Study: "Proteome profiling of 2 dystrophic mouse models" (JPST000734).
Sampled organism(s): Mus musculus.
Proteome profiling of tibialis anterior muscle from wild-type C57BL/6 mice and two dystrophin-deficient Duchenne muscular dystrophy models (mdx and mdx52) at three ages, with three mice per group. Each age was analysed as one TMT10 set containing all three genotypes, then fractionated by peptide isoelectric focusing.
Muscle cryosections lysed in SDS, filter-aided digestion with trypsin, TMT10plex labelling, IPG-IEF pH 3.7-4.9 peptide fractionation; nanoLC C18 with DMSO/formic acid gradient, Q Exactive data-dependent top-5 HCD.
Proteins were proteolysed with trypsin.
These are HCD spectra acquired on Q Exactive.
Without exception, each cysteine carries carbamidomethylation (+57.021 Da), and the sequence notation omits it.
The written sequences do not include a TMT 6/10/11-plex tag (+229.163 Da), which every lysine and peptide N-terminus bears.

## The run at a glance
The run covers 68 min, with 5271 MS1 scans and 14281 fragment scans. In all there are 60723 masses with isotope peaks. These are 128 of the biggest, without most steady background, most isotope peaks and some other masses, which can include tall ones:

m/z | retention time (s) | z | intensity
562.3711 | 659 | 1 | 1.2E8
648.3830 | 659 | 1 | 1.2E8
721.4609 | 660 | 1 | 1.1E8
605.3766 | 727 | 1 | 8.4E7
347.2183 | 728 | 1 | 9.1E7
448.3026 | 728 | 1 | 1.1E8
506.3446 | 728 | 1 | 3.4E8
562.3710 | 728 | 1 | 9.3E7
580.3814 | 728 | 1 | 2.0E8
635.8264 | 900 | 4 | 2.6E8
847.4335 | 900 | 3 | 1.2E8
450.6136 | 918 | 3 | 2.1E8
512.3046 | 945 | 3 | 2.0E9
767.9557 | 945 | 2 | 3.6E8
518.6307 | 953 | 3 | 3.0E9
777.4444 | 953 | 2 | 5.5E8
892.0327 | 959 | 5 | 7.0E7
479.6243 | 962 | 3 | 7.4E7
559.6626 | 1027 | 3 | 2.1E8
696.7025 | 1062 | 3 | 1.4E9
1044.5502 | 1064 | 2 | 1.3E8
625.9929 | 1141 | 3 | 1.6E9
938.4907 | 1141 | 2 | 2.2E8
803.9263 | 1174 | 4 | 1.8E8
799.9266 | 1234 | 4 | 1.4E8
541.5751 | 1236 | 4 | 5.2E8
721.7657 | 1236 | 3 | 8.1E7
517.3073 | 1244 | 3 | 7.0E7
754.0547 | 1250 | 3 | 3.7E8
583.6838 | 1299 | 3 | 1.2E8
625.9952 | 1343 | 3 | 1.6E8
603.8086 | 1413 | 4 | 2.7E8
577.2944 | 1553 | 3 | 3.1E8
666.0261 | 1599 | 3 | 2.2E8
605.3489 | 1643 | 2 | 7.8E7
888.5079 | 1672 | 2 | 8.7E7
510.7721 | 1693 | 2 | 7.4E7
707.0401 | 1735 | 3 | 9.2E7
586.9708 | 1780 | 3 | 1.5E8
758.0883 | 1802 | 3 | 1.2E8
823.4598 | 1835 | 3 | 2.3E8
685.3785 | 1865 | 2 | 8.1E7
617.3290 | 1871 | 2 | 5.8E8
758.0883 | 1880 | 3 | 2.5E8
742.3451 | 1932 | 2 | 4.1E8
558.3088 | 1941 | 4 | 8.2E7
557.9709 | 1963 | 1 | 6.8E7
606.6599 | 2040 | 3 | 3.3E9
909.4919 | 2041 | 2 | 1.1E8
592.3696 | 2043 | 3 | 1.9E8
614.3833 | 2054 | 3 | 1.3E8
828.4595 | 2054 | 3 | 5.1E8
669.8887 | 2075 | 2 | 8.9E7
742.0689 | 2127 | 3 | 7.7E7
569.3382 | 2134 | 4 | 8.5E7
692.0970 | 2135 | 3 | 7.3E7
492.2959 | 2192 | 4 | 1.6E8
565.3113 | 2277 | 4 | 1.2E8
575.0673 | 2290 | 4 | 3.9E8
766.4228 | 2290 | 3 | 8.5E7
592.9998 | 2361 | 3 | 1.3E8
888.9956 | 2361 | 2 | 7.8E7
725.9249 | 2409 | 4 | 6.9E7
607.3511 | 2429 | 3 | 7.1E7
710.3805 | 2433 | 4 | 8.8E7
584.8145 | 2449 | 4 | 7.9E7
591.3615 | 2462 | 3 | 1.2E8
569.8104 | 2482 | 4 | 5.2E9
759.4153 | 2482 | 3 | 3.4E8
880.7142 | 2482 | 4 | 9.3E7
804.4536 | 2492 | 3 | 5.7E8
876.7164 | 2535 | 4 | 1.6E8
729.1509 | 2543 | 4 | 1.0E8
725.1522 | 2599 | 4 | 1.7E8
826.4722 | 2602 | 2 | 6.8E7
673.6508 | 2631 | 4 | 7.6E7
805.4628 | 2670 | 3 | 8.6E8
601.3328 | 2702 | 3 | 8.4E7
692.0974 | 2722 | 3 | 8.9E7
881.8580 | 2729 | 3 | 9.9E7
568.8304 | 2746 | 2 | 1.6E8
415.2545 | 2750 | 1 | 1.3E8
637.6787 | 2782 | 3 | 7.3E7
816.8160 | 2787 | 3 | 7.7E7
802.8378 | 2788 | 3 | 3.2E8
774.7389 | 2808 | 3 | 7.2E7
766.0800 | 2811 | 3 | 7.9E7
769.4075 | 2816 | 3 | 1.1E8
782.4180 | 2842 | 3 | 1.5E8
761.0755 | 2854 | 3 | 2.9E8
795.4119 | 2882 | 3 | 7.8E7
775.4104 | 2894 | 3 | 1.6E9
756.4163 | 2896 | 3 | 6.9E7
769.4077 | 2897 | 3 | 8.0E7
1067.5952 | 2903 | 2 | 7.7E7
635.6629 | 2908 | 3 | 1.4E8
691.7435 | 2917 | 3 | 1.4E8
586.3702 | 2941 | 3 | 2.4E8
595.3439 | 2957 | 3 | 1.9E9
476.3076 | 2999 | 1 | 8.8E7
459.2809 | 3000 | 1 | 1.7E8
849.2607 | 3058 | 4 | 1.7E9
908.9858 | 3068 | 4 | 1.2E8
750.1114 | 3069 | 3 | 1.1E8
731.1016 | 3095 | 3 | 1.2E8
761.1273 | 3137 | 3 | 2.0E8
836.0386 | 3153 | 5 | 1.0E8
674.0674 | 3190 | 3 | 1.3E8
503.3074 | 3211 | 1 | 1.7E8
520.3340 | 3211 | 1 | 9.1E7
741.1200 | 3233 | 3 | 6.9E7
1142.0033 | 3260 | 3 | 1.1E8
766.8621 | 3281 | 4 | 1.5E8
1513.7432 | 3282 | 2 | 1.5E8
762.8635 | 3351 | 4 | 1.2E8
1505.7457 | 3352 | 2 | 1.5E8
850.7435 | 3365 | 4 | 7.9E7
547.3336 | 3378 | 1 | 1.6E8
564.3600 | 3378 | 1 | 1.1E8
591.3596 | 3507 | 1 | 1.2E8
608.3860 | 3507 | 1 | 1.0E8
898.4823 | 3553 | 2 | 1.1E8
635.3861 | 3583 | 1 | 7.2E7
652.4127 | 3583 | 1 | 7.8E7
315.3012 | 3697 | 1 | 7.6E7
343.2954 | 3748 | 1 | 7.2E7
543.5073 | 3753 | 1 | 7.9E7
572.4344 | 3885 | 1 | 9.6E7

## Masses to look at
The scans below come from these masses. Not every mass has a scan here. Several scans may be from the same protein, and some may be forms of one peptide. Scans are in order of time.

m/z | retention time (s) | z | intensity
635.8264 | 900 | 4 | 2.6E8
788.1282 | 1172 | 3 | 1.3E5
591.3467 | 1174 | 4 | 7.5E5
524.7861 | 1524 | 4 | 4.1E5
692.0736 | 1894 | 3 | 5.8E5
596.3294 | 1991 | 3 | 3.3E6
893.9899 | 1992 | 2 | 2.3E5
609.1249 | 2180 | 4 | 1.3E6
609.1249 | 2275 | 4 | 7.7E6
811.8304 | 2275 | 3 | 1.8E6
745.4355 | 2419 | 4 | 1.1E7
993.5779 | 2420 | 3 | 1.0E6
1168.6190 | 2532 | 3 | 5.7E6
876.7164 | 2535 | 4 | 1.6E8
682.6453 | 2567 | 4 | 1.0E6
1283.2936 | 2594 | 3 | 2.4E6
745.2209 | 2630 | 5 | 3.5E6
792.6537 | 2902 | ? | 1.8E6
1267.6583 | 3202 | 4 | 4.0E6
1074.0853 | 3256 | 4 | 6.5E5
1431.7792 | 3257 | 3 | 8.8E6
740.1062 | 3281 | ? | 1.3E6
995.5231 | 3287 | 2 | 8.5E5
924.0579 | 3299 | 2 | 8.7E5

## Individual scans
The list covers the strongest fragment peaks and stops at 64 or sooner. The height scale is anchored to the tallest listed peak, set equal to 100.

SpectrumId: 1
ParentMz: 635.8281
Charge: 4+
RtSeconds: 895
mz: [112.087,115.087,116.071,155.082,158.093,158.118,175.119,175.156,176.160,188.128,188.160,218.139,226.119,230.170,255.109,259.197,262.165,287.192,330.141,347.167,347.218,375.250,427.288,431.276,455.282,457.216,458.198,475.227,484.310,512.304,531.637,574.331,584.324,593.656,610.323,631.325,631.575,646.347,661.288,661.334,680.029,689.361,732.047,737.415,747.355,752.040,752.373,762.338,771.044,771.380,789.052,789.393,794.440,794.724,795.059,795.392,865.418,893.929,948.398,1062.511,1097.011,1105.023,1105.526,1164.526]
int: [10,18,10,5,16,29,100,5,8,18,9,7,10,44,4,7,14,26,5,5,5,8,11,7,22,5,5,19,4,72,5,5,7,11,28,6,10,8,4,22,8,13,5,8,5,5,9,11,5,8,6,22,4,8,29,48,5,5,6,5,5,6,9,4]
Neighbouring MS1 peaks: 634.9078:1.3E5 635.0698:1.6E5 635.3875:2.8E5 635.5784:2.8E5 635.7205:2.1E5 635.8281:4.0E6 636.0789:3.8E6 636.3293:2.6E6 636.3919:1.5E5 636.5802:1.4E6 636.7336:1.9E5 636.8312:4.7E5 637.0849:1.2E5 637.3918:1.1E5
Marked peaks: no ion series assigned
Top hit: no confident match

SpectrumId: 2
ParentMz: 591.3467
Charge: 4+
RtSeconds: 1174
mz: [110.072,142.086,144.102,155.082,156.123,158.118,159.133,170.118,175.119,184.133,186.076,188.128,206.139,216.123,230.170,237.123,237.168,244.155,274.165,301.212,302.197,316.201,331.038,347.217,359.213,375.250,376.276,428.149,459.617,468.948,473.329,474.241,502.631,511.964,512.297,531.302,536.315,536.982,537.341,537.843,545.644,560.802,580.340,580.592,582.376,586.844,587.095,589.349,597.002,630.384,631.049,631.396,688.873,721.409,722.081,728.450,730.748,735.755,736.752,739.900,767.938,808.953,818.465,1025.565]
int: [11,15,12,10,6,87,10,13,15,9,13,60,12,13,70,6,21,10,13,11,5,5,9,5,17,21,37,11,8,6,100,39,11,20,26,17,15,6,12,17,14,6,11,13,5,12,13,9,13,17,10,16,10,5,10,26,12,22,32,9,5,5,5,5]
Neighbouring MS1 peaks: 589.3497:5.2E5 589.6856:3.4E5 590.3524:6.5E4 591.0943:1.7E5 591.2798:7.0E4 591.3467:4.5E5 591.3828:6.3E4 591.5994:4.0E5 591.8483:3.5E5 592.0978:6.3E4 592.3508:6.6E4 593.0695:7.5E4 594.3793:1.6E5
Marked peaks:
y1: 376.276
y2: 473.329
y2 2+: 237.168
y4: 631.396
y4 2+: 316.201
y5: 728.450
y11 3+: 630.384
b1: 359.213
b2: 474.241
b6 3+: 468.948
b7 3+: 511.964
b8 3+: 545.644
b10 3+: 597.002
b8-H2O 2+: 808.953
prec-H2O 4+: 586.844
prec-NH3 4+: 587.095
cleaved tag: 230.170
b7 3+ iso1: 512.297
Top hit: EDSKKEETPGTPK - 99%
Source protein: Translocation protein SEC62 (Sec62, Q8BU14)

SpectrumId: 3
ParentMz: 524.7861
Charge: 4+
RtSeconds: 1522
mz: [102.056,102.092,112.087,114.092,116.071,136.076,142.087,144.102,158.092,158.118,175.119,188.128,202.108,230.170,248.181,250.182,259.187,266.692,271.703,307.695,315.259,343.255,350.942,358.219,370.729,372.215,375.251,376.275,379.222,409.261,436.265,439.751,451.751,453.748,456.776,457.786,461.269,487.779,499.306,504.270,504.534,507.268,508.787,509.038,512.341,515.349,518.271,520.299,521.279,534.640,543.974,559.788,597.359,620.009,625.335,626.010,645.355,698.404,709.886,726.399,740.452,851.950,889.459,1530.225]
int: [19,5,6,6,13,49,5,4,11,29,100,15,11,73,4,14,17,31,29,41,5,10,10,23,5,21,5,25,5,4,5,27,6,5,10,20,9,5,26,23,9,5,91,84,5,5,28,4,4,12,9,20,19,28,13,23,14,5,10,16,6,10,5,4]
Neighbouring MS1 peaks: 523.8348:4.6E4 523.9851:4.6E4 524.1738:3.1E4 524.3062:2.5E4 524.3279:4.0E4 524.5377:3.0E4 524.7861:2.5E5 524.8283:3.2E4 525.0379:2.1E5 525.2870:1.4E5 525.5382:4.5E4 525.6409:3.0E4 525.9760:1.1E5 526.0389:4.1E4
Marked peaks:
y1: 175.119
y5 2+: 409.261
y6 2+: 457.786
b1: 343.255
b2 2+: 250.182
b3 2+: 307.695
b4 2+: 372.215
b5 2+: 453.748
b6 2+: 518.271
y1-NH3: 158.092
b3-NH3: 597.359
b4-NH3: 726.399
b5-NH3: 889.459
a1: 315.259
prec-CH4SO 4+: 508.787
internal-PGK: 512.341
internal-PGKLD: 740.452
imm E: 102.056
imm R-NH3: 112.087
imm Y: 136.076
cleaved tag: 230.170
prec-CH4SO 4+ iso1: 509.038
Top hit: IRDQ(deam)YEM(ox)PGKLDR - 95%
Source protein: Titin (Ttn, A2ASS6)

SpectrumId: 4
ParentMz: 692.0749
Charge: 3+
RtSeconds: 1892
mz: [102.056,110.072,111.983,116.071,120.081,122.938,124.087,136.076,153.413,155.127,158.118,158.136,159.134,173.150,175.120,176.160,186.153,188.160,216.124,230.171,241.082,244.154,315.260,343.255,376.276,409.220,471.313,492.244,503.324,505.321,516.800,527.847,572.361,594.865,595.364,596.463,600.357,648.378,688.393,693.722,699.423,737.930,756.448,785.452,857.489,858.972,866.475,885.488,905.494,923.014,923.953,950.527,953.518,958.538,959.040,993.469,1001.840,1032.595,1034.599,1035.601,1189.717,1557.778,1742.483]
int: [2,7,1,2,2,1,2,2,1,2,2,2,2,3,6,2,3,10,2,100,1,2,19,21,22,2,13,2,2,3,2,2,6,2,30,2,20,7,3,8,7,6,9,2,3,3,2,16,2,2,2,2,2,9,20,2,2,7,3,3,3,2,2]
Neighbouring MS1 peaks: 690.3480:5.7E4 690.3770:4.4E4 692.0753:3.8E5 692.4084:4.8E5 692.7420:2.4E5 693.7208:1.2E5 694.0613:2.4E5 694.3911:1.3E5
Marked peaks:
y1: 376.276
y2: 505.321
y3: 648.378
y4 2+: 503.324
y6: 1189.717
y6 2+: 595.364
y8 2+: 688.393
y9 2+: 737.930
y11 2+: 866.475
b1: 343.255
b2: 471.313
b3: 600.357
b4: 699.423
b5: 756.448
b6: 885.488
b10 2+: 785.452
y2-H2O 2+: 244.154
a1: 315.260
a3: 572.361
a6: 857.489
imm E: 102.056
cleaved tag: 230.171
Top hit: IQEVGEPSKE(me)EK - 90%
Source protein: Translocation protein SEC62 (Sec62, Q8BU14)

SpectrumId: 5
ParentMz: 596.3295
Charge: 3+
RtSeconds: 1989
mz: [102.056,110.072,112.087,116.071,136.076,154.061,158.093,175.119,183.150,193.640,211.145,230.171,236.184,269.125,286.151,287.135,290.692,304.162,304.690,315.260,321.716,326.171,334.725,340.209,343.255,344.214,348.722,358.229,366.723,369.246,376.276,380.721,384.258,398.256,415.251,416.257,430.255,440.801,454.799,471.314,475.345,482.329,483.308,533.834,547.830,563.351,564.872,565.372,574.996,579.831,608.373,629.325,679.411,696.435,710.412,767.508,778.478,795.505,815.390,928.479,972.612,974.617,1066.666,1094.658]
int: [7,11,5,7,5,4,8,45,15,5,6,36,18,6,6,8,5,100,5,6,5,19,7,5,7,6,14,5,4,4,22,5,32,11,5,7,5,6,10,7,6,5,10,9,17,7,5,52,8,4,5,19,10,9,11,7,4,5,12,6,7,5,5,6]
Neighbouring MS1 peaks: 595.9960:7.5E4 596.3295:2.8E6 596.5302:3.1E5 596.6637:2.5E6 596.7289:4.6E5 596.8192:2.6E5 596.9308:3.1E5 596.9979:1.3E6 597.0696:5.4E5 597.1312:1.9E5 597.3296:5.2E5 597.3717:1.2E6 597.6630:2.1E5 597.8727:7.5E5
Marked peaks:
y1: 175.119
y2: 304.162
y5: 629.325
y7: 815.390
y8: 928.479
b1 2+: 193.640
b4 2+: 380.721
b5 2+: 430.255
b8 2+: 579.831
y1-NH3: 158.093
y2-H2O: 286.151
y2-NH3: 287.135
b2-NH3: 482.329
b4-CH4SO: 696.435
b5-CH4SO: 795.505
b8-CH4SO: 1094.658
prec-CH4SO 3+: 574.996
internal-PID: 326.171
imm E: 102.056
imm R-NH3: 112.087
cleaved tag: 230.171
Top hit: RIM(ox)NVIGEPIDER - 99%
Source protein: ATP synthase F(1) complex catalytic subunit beta, mitochondrial (Atp5f1b, P56480)

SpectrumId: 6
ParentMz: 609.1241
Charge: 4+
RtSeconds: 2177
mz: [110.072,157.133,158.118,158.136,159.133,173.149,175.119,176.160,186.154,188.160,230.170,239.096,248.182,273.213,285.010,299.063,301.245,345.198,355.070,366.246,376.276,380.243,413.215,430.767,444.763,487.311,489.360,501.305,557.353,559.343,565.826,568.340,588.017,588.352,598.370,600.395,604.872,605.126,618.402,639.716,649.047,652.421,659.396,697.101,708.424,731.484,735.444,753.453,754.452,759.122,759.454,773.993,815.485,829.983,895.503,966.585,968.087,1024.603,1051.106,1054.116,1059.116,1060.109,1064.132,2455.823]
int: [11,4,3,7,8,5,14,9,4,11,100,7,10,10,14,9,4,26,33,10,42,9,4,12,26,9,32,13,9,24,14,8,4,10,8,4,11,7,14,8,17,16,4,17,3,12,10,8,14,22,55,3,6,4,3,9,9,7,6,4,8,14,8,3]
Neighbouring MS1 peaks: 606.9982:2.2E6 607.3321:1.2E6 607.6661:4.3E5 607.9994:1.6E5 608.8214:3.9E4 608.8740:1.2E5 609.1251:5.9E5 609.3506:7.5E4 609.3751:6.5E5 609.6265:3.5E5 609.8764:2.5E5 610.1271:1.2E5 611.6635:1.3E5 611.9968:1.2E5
Marked peaks:
y1: 376.276
y2: 489.360
y3: 618.402
y4: 731.484
y4 2+: 366.246
y8 2+: 652.421
y13 3+: 697.101
b1: 345.198
b3 2+: 380.243
b4 2+: 444.763
b5 2+: 501.305
b6 2+: 565.826
b10 3+: 568.340
b12 3+: 649.047
y3-H2O: 600.395
y9-NH3 2+: 708.424
prec-NH3 4+: 604.872
cleaved tag: 230.170
prec-NH3 4+ iso1: 605.126
Top hit: DGKELEGTGKLEIK - 99%
Source protein: Titin (Ttn, A2ASS6)

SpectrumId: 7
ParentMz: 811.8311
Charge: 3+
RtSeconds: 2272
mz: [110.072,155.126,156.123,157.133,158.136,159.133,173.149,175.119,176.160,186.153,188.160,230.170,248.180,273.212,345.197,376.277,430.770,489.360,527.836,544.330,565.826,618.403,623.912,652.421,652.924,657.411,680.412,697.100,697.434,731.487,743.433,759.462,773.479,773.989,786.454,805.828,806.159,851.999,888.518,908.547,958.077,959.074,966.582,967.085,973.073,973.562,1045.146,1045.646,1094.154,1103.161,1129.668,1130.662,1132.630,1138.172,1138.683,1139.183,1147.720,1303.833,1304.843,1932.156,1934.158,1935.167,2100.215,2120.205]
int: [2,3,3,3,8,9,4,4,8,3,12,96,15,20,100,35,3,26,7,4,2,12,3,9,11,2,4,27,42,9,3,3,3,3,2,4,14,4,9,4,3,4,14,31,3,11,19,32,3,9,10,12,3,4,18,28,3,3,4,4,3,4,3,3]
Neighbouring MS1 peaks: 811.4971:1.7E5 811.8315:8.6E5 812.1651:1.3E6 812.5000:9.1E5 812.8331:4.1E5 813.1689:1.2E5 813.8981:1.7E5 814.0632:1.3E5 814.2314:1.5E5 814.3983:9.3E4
The same neutral mass as scan 6, in a different charge state, but 2 min later. Shared peaks include scan 6's b1, b6 2+, y1, y2, y3, y4, y8 2+ and y13 3+.
Marked peaks:
y1: 376.277
y2: 489.360
y3: 618.403
y4: 731.487
y7 2+: 623.912
y8: 1303.833
y8 2+: 652.421
y10 2+: 773.479
y13 2+: 1045.146
y13 3+: 697.100
b1: 345.197
b4: 888.518
b6: 1130.662
b6 2+: 565.826
b10 2+: 851.999
b11 2+: 908.547
b12 2+: 973.073
prec-H2O 3+: 805.828
prec-NH3 3+: 806.159
internal-GKE: 544.330
internal-GKEL: 657.411
cleaved tag: 230.170
y8 2+ iso1: 652.924
y13 3+ iso1: 697.434
y13 2+ iso1: 1045.646
y8 iso1: 1304.843
Top hit: DGKELEGTGKLEIK - 99%
Source protein: Titin (Ttn, A2ASS6)

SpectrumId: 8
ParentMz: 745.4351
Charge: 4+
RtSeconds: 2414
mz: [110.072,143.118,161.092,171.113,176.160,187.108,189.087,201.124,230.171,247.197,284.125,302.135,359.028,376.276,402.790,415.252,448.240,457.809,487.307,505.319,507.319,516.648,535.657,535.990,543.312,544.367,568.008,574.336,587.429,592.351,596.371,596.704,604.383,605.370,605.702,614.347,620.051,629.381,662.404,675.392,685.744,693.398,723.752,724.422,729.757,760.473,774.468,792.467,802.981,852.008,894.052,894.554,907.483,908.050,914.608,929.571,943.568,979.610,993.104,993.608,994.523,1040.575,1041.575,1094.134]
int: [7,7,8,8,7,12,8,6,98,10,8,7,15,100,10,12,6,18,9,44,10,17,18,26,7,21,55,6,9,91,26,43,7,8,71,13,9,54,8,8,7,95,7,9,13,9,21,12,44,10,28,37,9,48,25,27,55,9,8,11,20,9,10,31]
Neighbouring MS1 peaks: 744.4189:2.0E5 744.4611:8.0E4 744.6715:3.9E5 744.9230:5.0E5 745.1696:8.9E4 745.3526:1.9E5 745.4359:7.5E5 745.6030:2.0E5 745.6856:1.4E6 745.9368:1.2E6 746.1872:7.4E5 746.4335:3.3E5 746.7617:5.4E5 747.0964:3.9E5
Marked peaks:
y1: 376.276
y2: 505.319
y3: 592.351
y4: 693.398
y5: 792.467
y7: 994.523
b1: 587.429
b4: 914.608
b4 2+: 457.809
b10 2+: 774.468
b10 3+: 516.648
b11 2+: 802.981
b11 3+: 535.657
b12 3+: 568.008
b13 2+: 908.050
b13 3+: 605.702
b14 2+: 943.568
b14 3+: 629.381
b15 2+: 993.104
b15 3+: 662.404
b17 2+: 1094.134
b17 3+: 729.757
y2-H2O: 487.307
y3-H2O: 574.336
y4-H2O: 675.392
b7-NH3 2+: 604.383
internal-AV-CO: 143.118
internal-TS-CO: 161.092
internal-AV: 171.113
internal-VS: 187.108
internal-TS: 189.087
internal-VT: 201.124
internal-PEG: 284.125
internal-VSD: 302.135
cleaved tag: 230.171
b11 3+ iso1: 535.990
b15 2+ iso1: 993.608
Top hit: KVLDRPGPPEGPLAVSDVTSEK - 99%
Source protein: Titin (Ttn, A2ASS6)

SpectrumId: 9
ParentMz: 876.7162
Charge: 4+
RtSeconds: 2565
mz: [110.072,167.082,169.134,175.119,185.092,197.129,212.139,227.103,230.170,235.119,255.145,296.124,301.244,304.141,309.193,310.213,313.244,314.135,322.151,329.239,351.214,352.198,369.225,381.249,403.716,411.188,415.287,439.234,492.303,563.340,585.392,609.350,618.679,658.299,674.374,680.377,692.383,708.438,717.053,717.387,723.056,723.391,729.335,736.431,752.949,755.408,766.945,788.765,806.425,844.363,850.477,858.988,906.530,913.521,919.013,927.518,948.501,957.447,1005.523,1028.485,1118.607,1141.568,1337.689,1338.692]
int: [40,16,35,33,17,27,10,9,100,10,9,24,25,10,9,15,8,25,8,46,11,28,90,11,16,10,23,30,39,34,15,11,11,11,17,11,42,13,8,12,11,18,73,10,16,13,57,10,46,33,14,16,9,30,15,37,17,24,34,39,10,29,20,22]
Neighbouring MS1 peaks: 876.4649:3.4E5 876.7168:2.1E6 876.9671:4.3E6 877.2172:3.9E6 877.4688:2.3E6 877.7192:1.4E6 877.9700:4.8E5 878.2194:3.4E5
Marked peaks:
y1: 175.119
y3: 369.225
y5: 658.299
y6: 729.335
y7: 844.363
y8: 957.447
y9: 1028.485
y10: 1141.568
y12: 1337.689
b1: 329.239
b2: 492.303
b3: 563.340
b4: 692.383
b5: 806.425
b7: 948.501
b8: 1005.523
b9: 1118.607
b11 2+: 766.945
b13 2+: 858.988
b14 2+: 927.518
b14 3+: 618.679
b17 3+: 723.056
b18 3+: 755.408
y2-NH3: 255.145
y3-H2O: 351.214
y3-NH3: 352.198
b4-H2O: 674.374
b13-NH3 2+: 850.477
b14-NH3 2+: 919.013
a1: 301.244
internal-PS-H2O: 167.082
internal-PV-CO: 169.134
internal-PS: 185.092
internal-PV: 197.129
internal-EP: 227.103
internal-HP: 235.119
internal-PSE-H2O: 296.124
internal-PSH-H2O: 304.141
internal-PVL: 310.213
internal-PSE: 314.135
internal-PSH: 322.151
internal-PVLA: 381.249
internal-PSEP: 411.188
internal-GK: 415.287
internal-GIGK: 585.392
imm H: 110.072
cleaved tag: 230.170
b17 3+ iso1: 723.391
y12 iso1: 1338.692
Top hit: VYAENAAGIGKPSHPSEPVLAIDACEPPR - 99%
Source protein: Titin (Ttn, A2ASS6)

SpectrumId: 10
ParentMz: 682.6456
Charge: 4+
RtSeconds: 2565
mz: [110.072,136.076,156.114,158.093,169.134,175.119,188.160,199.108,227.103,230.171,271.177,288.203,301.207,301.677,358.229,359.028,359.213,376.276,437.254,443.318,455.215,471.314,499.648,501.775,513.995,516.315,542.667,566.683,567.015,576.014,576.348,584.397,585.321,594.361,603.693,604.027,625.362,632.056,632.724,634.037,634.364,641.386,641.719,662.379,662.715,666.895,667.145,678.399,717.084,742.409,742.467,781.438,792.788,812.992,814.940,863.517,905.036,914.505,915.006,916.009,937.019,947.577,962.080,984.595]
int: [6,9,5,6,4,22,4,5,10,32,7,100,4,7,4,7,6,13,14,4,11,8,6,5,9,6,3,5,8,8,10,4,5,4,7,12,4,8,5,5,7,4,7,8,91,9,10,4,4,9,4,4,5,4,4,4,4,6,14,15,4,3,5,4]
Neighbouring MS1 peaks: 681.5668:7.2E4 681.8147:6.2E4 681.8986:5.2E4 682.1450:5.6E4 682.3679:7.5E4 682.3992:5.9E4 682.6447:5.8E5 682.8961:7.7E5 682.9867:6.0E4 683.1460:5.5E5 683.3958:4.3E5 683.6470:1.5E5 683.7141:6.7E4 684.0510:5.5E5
Marked peaks:
y1: 175.119
y2: 288.203
y4: 516.315
y6: 742.409
b1: 359.213
b3 2+: 301.677
b9 3+: 499.648
b10 2+: 812.992
b11 2+: 863.517
b11 3+: 576.014
b13 3+: 662.715
y1-NH3: 158.093
y2-NH3: 271.177
b3-NH3: 585.321
b5-NH3: 781.438
internal-PE-CO: 199.108
internal-PE: 227.103
internal-PELD: 455.215
cleaved tag: 230.171
b11 3+ iso1: 576.348
Top hit: ESRPVIVKEQTM(ox)LPELDLR - 99%
Source protein: Titin (Ttn, A2ASS6)

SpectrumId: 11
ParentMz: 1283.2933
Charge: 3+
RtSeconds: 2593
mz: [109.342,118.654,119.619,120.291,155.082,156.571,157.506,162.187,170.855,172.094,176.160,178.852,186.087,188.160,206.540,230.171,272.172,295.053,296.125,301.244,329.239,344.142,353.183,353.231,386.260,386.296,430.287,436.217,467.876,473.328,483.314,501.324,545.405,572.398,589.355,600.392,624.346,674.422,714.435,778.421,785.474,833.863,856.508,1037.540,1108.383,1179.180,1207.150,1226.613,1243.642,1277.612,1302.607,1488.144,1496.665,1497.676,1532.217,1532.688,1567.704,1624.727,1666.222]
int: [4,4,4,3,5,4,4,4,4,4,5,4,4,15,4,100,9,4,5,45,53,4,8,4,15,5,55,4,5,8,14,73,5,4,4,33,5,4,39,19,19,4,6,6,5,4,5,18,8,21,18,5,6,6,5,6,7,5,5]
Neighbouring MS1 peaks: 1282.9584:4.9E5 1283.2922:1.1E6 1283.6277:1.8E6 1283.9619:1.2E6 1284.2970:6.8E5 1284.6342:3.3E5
Marked peaks:
y2: 272.172
y6: 624.346
y8: 778.421
y12: 1226.613
y24 2+: 1302.607
b1: 329.239
b2: 430.287
b3: 501.324
b4: 600.392
b5: 714.435
b6: 785.474
b7: 856.508
b11: 1243.642
b3-H2O: 483.314
a1: 301.244
a3: 473.328
a4: 572.398
internal-PG: 155.082
internal-NA: 186.087
internal-TPGP: 353.183
internal-PGPPS: 436.217
cleaved tag: 230.171
Top hit: VTAVNAAGNSEPSEASNFISCREPSYTPGPPSAPR via the M+1 peak - 85%; alternatively none of these - 15%
Source protein: Titin (Ttn, A2ASS6)

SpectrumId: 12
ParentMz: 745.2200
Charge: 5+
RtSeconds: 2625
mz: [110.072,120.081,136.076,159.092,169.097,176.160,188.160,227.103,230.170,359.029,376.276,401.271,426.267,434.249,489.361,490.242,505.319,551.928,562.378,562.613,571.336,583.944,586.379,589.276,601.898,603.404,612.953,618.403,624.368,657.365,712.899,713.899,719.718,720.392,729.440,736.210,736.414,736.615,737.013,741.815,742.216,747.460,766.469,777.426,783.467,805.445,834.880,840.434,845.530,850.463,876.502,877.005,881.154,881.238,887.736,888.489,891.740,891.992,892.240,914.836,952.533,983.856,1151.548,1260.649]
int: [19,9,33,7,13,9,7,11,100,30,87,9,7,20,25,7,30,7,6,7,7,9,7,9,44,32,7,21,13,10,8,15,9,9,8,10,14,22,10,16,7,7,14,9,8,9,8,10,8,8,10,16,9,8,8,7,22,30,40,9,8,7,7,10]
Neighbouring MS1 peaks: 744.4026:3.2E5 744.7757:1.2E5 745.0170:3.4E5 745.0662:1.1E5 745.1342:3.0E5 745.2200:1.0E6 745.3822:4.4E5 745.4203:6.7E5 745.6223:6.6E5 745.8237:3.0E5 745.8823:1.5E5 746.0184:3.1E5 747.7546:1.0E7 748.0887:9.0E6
Marked peaks:
y1: 376.276
y2: 505.319
y3: 618.403
y5: 845.530
y6 2+: 601.898
y9 2+: 783.467
y11 2+: 876.502
b6 2+: 434.249
b11 3+: 571.336
b13 3+: 657.365
b18 3+: 840.434
y4-NH3: 729.440
b2-NH3: 426.267
b4-NH3: 624.368
b6-NH3: 850.463
imm F: 120.081
imm W: 159.092
cleaved tag: 230.170
y11 2+ iso1: 877.005
Top hit: GRPTPEITWSKEEGEFTDKVQIEK via the M+1 peak - 90%
Source protein: Titin (Ttn, A2ASS6)

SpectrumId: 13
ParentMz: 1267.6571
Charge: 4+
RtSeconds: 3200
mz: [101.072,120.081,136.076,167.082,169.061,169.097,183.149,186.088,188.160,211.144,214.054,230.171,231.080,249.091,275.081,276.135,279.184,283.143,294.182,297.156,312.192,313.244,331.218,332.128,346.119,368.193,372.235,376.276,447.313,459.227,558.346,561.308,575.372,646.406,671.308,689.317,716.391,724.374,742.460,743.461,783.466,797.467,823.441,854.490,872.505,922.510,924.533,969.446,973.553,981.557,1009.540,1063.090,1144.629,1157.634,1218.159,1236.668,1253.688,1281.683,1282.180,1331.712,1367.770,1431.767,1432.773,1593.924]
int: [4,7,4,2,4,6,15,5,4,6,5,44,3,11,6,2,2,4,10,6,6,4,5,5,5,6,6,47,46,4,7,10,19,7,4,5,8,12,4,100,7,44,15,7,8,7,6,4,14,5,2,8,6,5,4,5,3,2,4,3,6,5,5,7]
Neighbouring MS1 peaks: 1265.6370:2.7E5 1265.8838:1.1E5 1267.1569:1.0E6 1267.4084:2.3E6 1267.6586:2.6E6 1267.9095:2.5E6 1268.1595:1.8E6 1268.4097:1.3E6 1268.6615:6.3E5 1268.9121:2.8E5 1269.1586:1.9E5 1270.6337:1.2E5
Marked peaks:
y1: 376.276
y2: 447.313
y3: 575.372
y4: 646.406
y5: 743.461
y5 2+: 372.235
y6: 872.505
y7: 973.553
y11: 1431.767
y11 2+: 716.391
b1: 331.218
b3: 561.308
b4: 724.374
b5: 823.441
b6: 922.510
b7: 1009.540
b9: 1236.668
b10: 1593.924
b10 2+: 797.467
b14 2+: 981.557
b15 2+: 1063.090
b17 2+: 1218.159
b18 2+: 1282.180
b19 2+: 1331.712
y3-NH3: 558.346
y6-H2O: 854.490
y9-CH4SO: 1157.634
y11-CH4SO: 1367.770
internal-PA: 169.097
internal-PI-CO: 183.149
internal-GQ: 186.088
internal-PI: 211.144
internal-TM(ox)-H2O: 231.080
internal-TM(ox): 249.091
internal-NC: 275.081
internal-FQ: 276.135
internal-PIT-H2O: 294.182
internal-PAQ: 297.156
internal-PIT: 312.192
internal-NCA: 346.119
internal-PAQA: 368.193
internal-PITM(ox): 459.227
internal-PITM(ox)TE: 689.317
imm Q: 101.072
imm F: 120.081
imm Y: 136.076
cleaved tag: 230.171
y11 iso1: 1432.773
Top hit: TTEYVVSNLKPGVN(deam)YYFQVSAVNCAGQGEPITM(ox)TEPAQAK via the M+1 peak - 80%; alternatively TTEYVVSNLKPGVNYYFQVSAVNCAGQGEPITM(ox)TEPAQAK via the M+2 peak - 5%
Either deamidation, or the instrument picked a heavier isotope.
Source protein: Titin (Ttn, A2ASS6)

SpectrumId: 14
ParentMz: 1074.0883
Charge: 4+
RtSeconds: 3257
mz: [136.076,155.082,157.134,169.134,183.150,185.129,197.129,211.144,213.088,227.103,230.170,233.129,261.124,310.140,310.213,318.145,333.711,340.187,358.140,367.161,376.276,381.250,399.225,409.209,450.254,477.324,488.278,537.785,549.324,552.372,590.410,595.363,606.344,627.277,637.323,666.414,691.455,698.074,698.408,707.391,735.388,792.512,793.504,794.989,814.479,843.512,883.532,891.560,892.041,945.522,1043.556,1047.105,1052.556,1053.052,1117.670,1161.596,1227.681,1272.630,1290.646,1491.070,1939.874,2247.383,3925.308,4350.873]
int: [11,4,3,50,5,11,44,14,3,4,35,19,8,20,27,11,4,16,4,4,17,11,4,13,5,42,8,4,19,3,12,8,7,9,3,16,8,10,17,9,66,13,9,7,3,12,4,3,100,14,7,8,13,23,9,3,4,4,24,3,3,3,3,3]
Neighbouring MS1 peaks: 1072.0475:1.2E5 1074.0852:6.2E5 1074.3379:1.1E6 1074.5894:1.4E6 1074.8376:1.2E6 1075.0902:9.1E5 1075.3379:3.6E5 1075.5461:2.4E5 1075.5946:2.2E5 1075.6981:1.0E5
Marked peaks:
y1: 376.276
y2: 477.324
y3: 590.410
y4: 691.455
y5: 792.512
y6: 891.560
y8: 1117.670
y10 2+: 794.989
y11 2+: 843.512
y12 2+: 892.041
y15 3+: 698.074
b2: 450.254
b3: 549.324
b4: 606.344
b5: 735.388
b7: 945.522
b9: 1161.596
b10: 1290.646
y12-NH3 2+: 883.532
b10-H2O: 1272.630
a5: 707.391
internal-GP: 155.082
internal-LA-CO: 157.134
internal-PV-CO: 169.134
internal-PL-CO: 183.150
internal-LA: 185.129
internal-PV: 197.129
internal-PL: 211.144
internal-DP: 213.088
internal-EP: 227.103
internal-PY-CO: 233.129
internal-PY: 261.124
internal-PPD: 310.140
internal-PVL: 310.213
internal-PYG: 318.145
internal-EPL: 340.187
internal-GPPD: 367.161
internal-PVLA: 381.250
internal-LAVD: 399.225
internal-PPK: 552.372
internal-PYGPPD: 627.277
internal-PPKN: 666.414
internal-KNPE: 698.408
imm Y: 136.076
cleaved tag: 230.170
Top hit: YGVGEPLESEPVLAVDPYGPPDPPKNPEVTTITK - 99%
Source protein: Titin (Ttn, A2ASS6)

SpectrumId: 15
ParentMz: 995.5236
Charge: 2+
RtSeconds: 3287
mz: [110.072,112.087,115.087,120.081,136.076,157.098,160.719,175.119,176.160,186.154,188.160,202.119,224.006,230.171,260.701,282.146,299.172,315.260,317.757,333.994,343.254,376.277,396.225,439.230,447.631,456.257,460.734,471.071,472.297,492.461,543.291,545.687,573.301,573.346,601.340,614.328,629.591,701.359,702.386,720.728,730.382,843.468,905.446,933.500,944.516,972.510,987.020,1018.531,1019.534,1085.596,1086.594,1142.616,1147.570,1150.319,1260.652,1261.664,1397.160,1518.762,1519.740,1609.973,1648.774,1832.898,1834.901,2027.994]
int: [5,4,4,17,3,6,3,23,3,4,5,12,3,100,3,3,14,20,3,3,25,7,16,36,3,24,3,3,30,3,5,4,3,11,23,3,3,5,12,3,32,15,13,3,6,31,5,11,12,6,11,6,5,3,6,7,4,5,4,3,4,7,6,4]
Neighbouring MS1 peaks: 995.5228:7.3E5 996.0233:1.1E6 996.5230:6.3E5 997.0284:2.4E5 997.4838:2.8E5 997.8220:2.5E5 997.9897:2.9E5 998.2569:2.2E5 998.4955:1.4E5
Marked peaks:
y1: 175.119
y4: 456.257
y5: 543.291
y6: 614.328
y7: 701.359
y9: 905.446
y10: 1018.531
y11: 1147.570
y12: 1260.652
b1: 343.254
b2: 472.297
b3: 601.340
b4: 730.382
b5: 843.468
b6: 972.510
b7: 1085.596
b8: 1142.616
y4-NH3: 439.230
a1: 315.260
a3: 573.346
a4: 702.386
a6: 944.516
internal-SPP: 282.146
imm R-NH3: 112.087
imm F: 120.081
cleaved tag: 230.171
y10 iso1: 1019.534
y12 iso1: 1261.664
Top hit: LEEELELGFSASPPSR - 99%
Source protein: Titin (Ttn, A2ASS6)

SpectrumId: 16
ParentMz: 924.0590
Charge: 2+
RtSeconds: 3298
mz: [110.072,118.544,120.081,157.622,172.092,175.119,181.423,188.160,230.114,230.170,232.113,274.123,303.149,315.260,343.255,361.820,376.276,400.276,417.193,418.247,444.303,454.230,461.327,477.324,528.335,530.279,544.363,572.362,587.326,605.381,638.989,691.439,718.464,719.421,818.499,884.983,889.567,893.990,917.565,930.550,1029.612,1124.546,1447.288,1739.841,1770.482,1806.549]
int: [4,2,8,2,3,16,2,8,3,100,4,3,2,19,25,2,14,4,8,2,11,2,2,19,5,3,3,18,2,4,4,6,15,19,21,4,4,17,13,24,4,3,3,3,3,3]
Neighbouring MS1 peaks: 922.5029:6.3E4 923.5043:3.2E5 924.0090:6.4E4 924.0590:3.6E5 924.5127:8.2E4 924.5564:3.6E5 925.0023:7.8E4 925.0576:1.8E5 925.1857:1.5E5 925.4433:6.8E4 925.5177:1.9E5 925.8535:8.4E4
Marked peaks:
y1: 376.276
y2: 477.324
y3: 605.381
y4: 718.464
y6: 930.550
y7: 1029.612
b1: 343.255
b2: 444.303
b3: 572.362
b4: 719.421
b5: 818.499
b6: 917.565
a1: 315.260
a3: 544.363
a4: 691.439
a6: 889.567
internal-TQ: 230.114
internal-PDLQ: 454.230
imm F: 120.081
cleaved tag: 230.170
Top hit: ITQFVVPDLQTK - 99%
Source protein: Titin (Ttn, A2ASS6)

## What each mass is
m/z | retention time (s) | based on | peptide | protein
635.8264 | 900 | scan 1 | not assigned | -
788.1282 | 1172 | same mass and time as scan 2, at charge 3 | EDSKKEETPGTPK | Sec62
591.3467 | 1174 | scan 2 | EDSKKEETPGTPK | Sec62
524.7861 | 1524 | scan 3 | IRDQ(deam)YEM(ox)PGKLDR | Ttn
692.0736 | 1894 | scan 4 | IQEVGEPSKE(me)EK | Sec62
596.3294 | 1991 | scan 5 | RIM(ox)NVIGEPIDER | Atp5f1b
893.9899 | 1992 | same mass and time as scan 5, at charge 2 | RIM(ox)NVIGEPIDER | Atp5f1b
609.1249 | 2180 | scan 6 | DGKELEGTGKLEIK | Ttn
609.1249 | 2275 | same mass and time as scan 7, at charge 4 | DGKELEGTGKLEIK | Ttn
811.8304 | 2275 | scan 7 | DGKELEGTGKLEIK | Ttn
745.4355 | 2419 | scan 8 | KVLDRPGPPEGPLAVSDVTSEK | Ttn
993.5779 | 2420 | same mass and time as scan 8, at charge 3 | KVLDRPGPPEGPLAVSDVTSEK | Ttn
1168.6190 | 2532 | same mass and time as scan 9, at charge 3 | VYAENAAGIGKPSHPSEPVLAIDACEPPR | Ttn
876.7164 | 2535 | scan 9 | VYAENAAGIGKPSHPSEPVLAIDACEPPR | Ttn
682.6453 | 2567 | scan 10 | ESRPVIVKEQTM(ox)LPELDLR | Ttn
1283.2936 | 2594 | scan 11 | VTAVNAAGNSEPSEASNFISCREPSYTPGPPSAPR via the M+1 peak | Ttn
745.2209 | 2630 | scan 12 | GRPTPEITWSKEEGEFTDKVQIEK via the M+1 peak | Ttn
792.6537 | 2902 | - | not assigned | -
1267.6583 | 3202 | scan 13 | TTEYVVSNLKPGVN(deam)YYFQVSAVNCAGQGEPITM(ox)TEPAQAK via the M+1 peak (uncertain) | Ttn
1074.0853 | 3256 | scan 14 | YGVGEPLESEPVLAVDPYGPPDPPKNPEVTTITK | Ttn
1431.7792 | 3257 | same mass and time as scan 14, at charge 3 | YGVGEPLESEPVLAVDPYGPPDPPKNPEVTTITK | Ttn
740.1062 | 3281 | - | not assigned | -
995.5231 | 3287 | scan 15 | LEEELELGFSASPPSR | Ttn
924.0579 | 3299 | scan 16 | ITQFVVPDLQTK | Ttn

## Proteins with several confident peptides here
- Scans 2 and 4: 2 peptides of Translocation protein SEC62 (Sec62, Q8BU14). These scans cover residues 11-22 and 148-160 of its 398 residues.
- Scans 3, 6, 7, 8, 9, 10, 11, 12, 13, 14, 15 and 16: 11 peptides of Titin (Ttn, A2ASS6). These scans cover residues 22519-22530, 22839-22857, 23287-23300, 23339-23360, 23424-23457, 25839-25862, 28533-28561, 29013-29052, 31104-31138, 33794-33806 and 33904-33919 of its 35213 residues.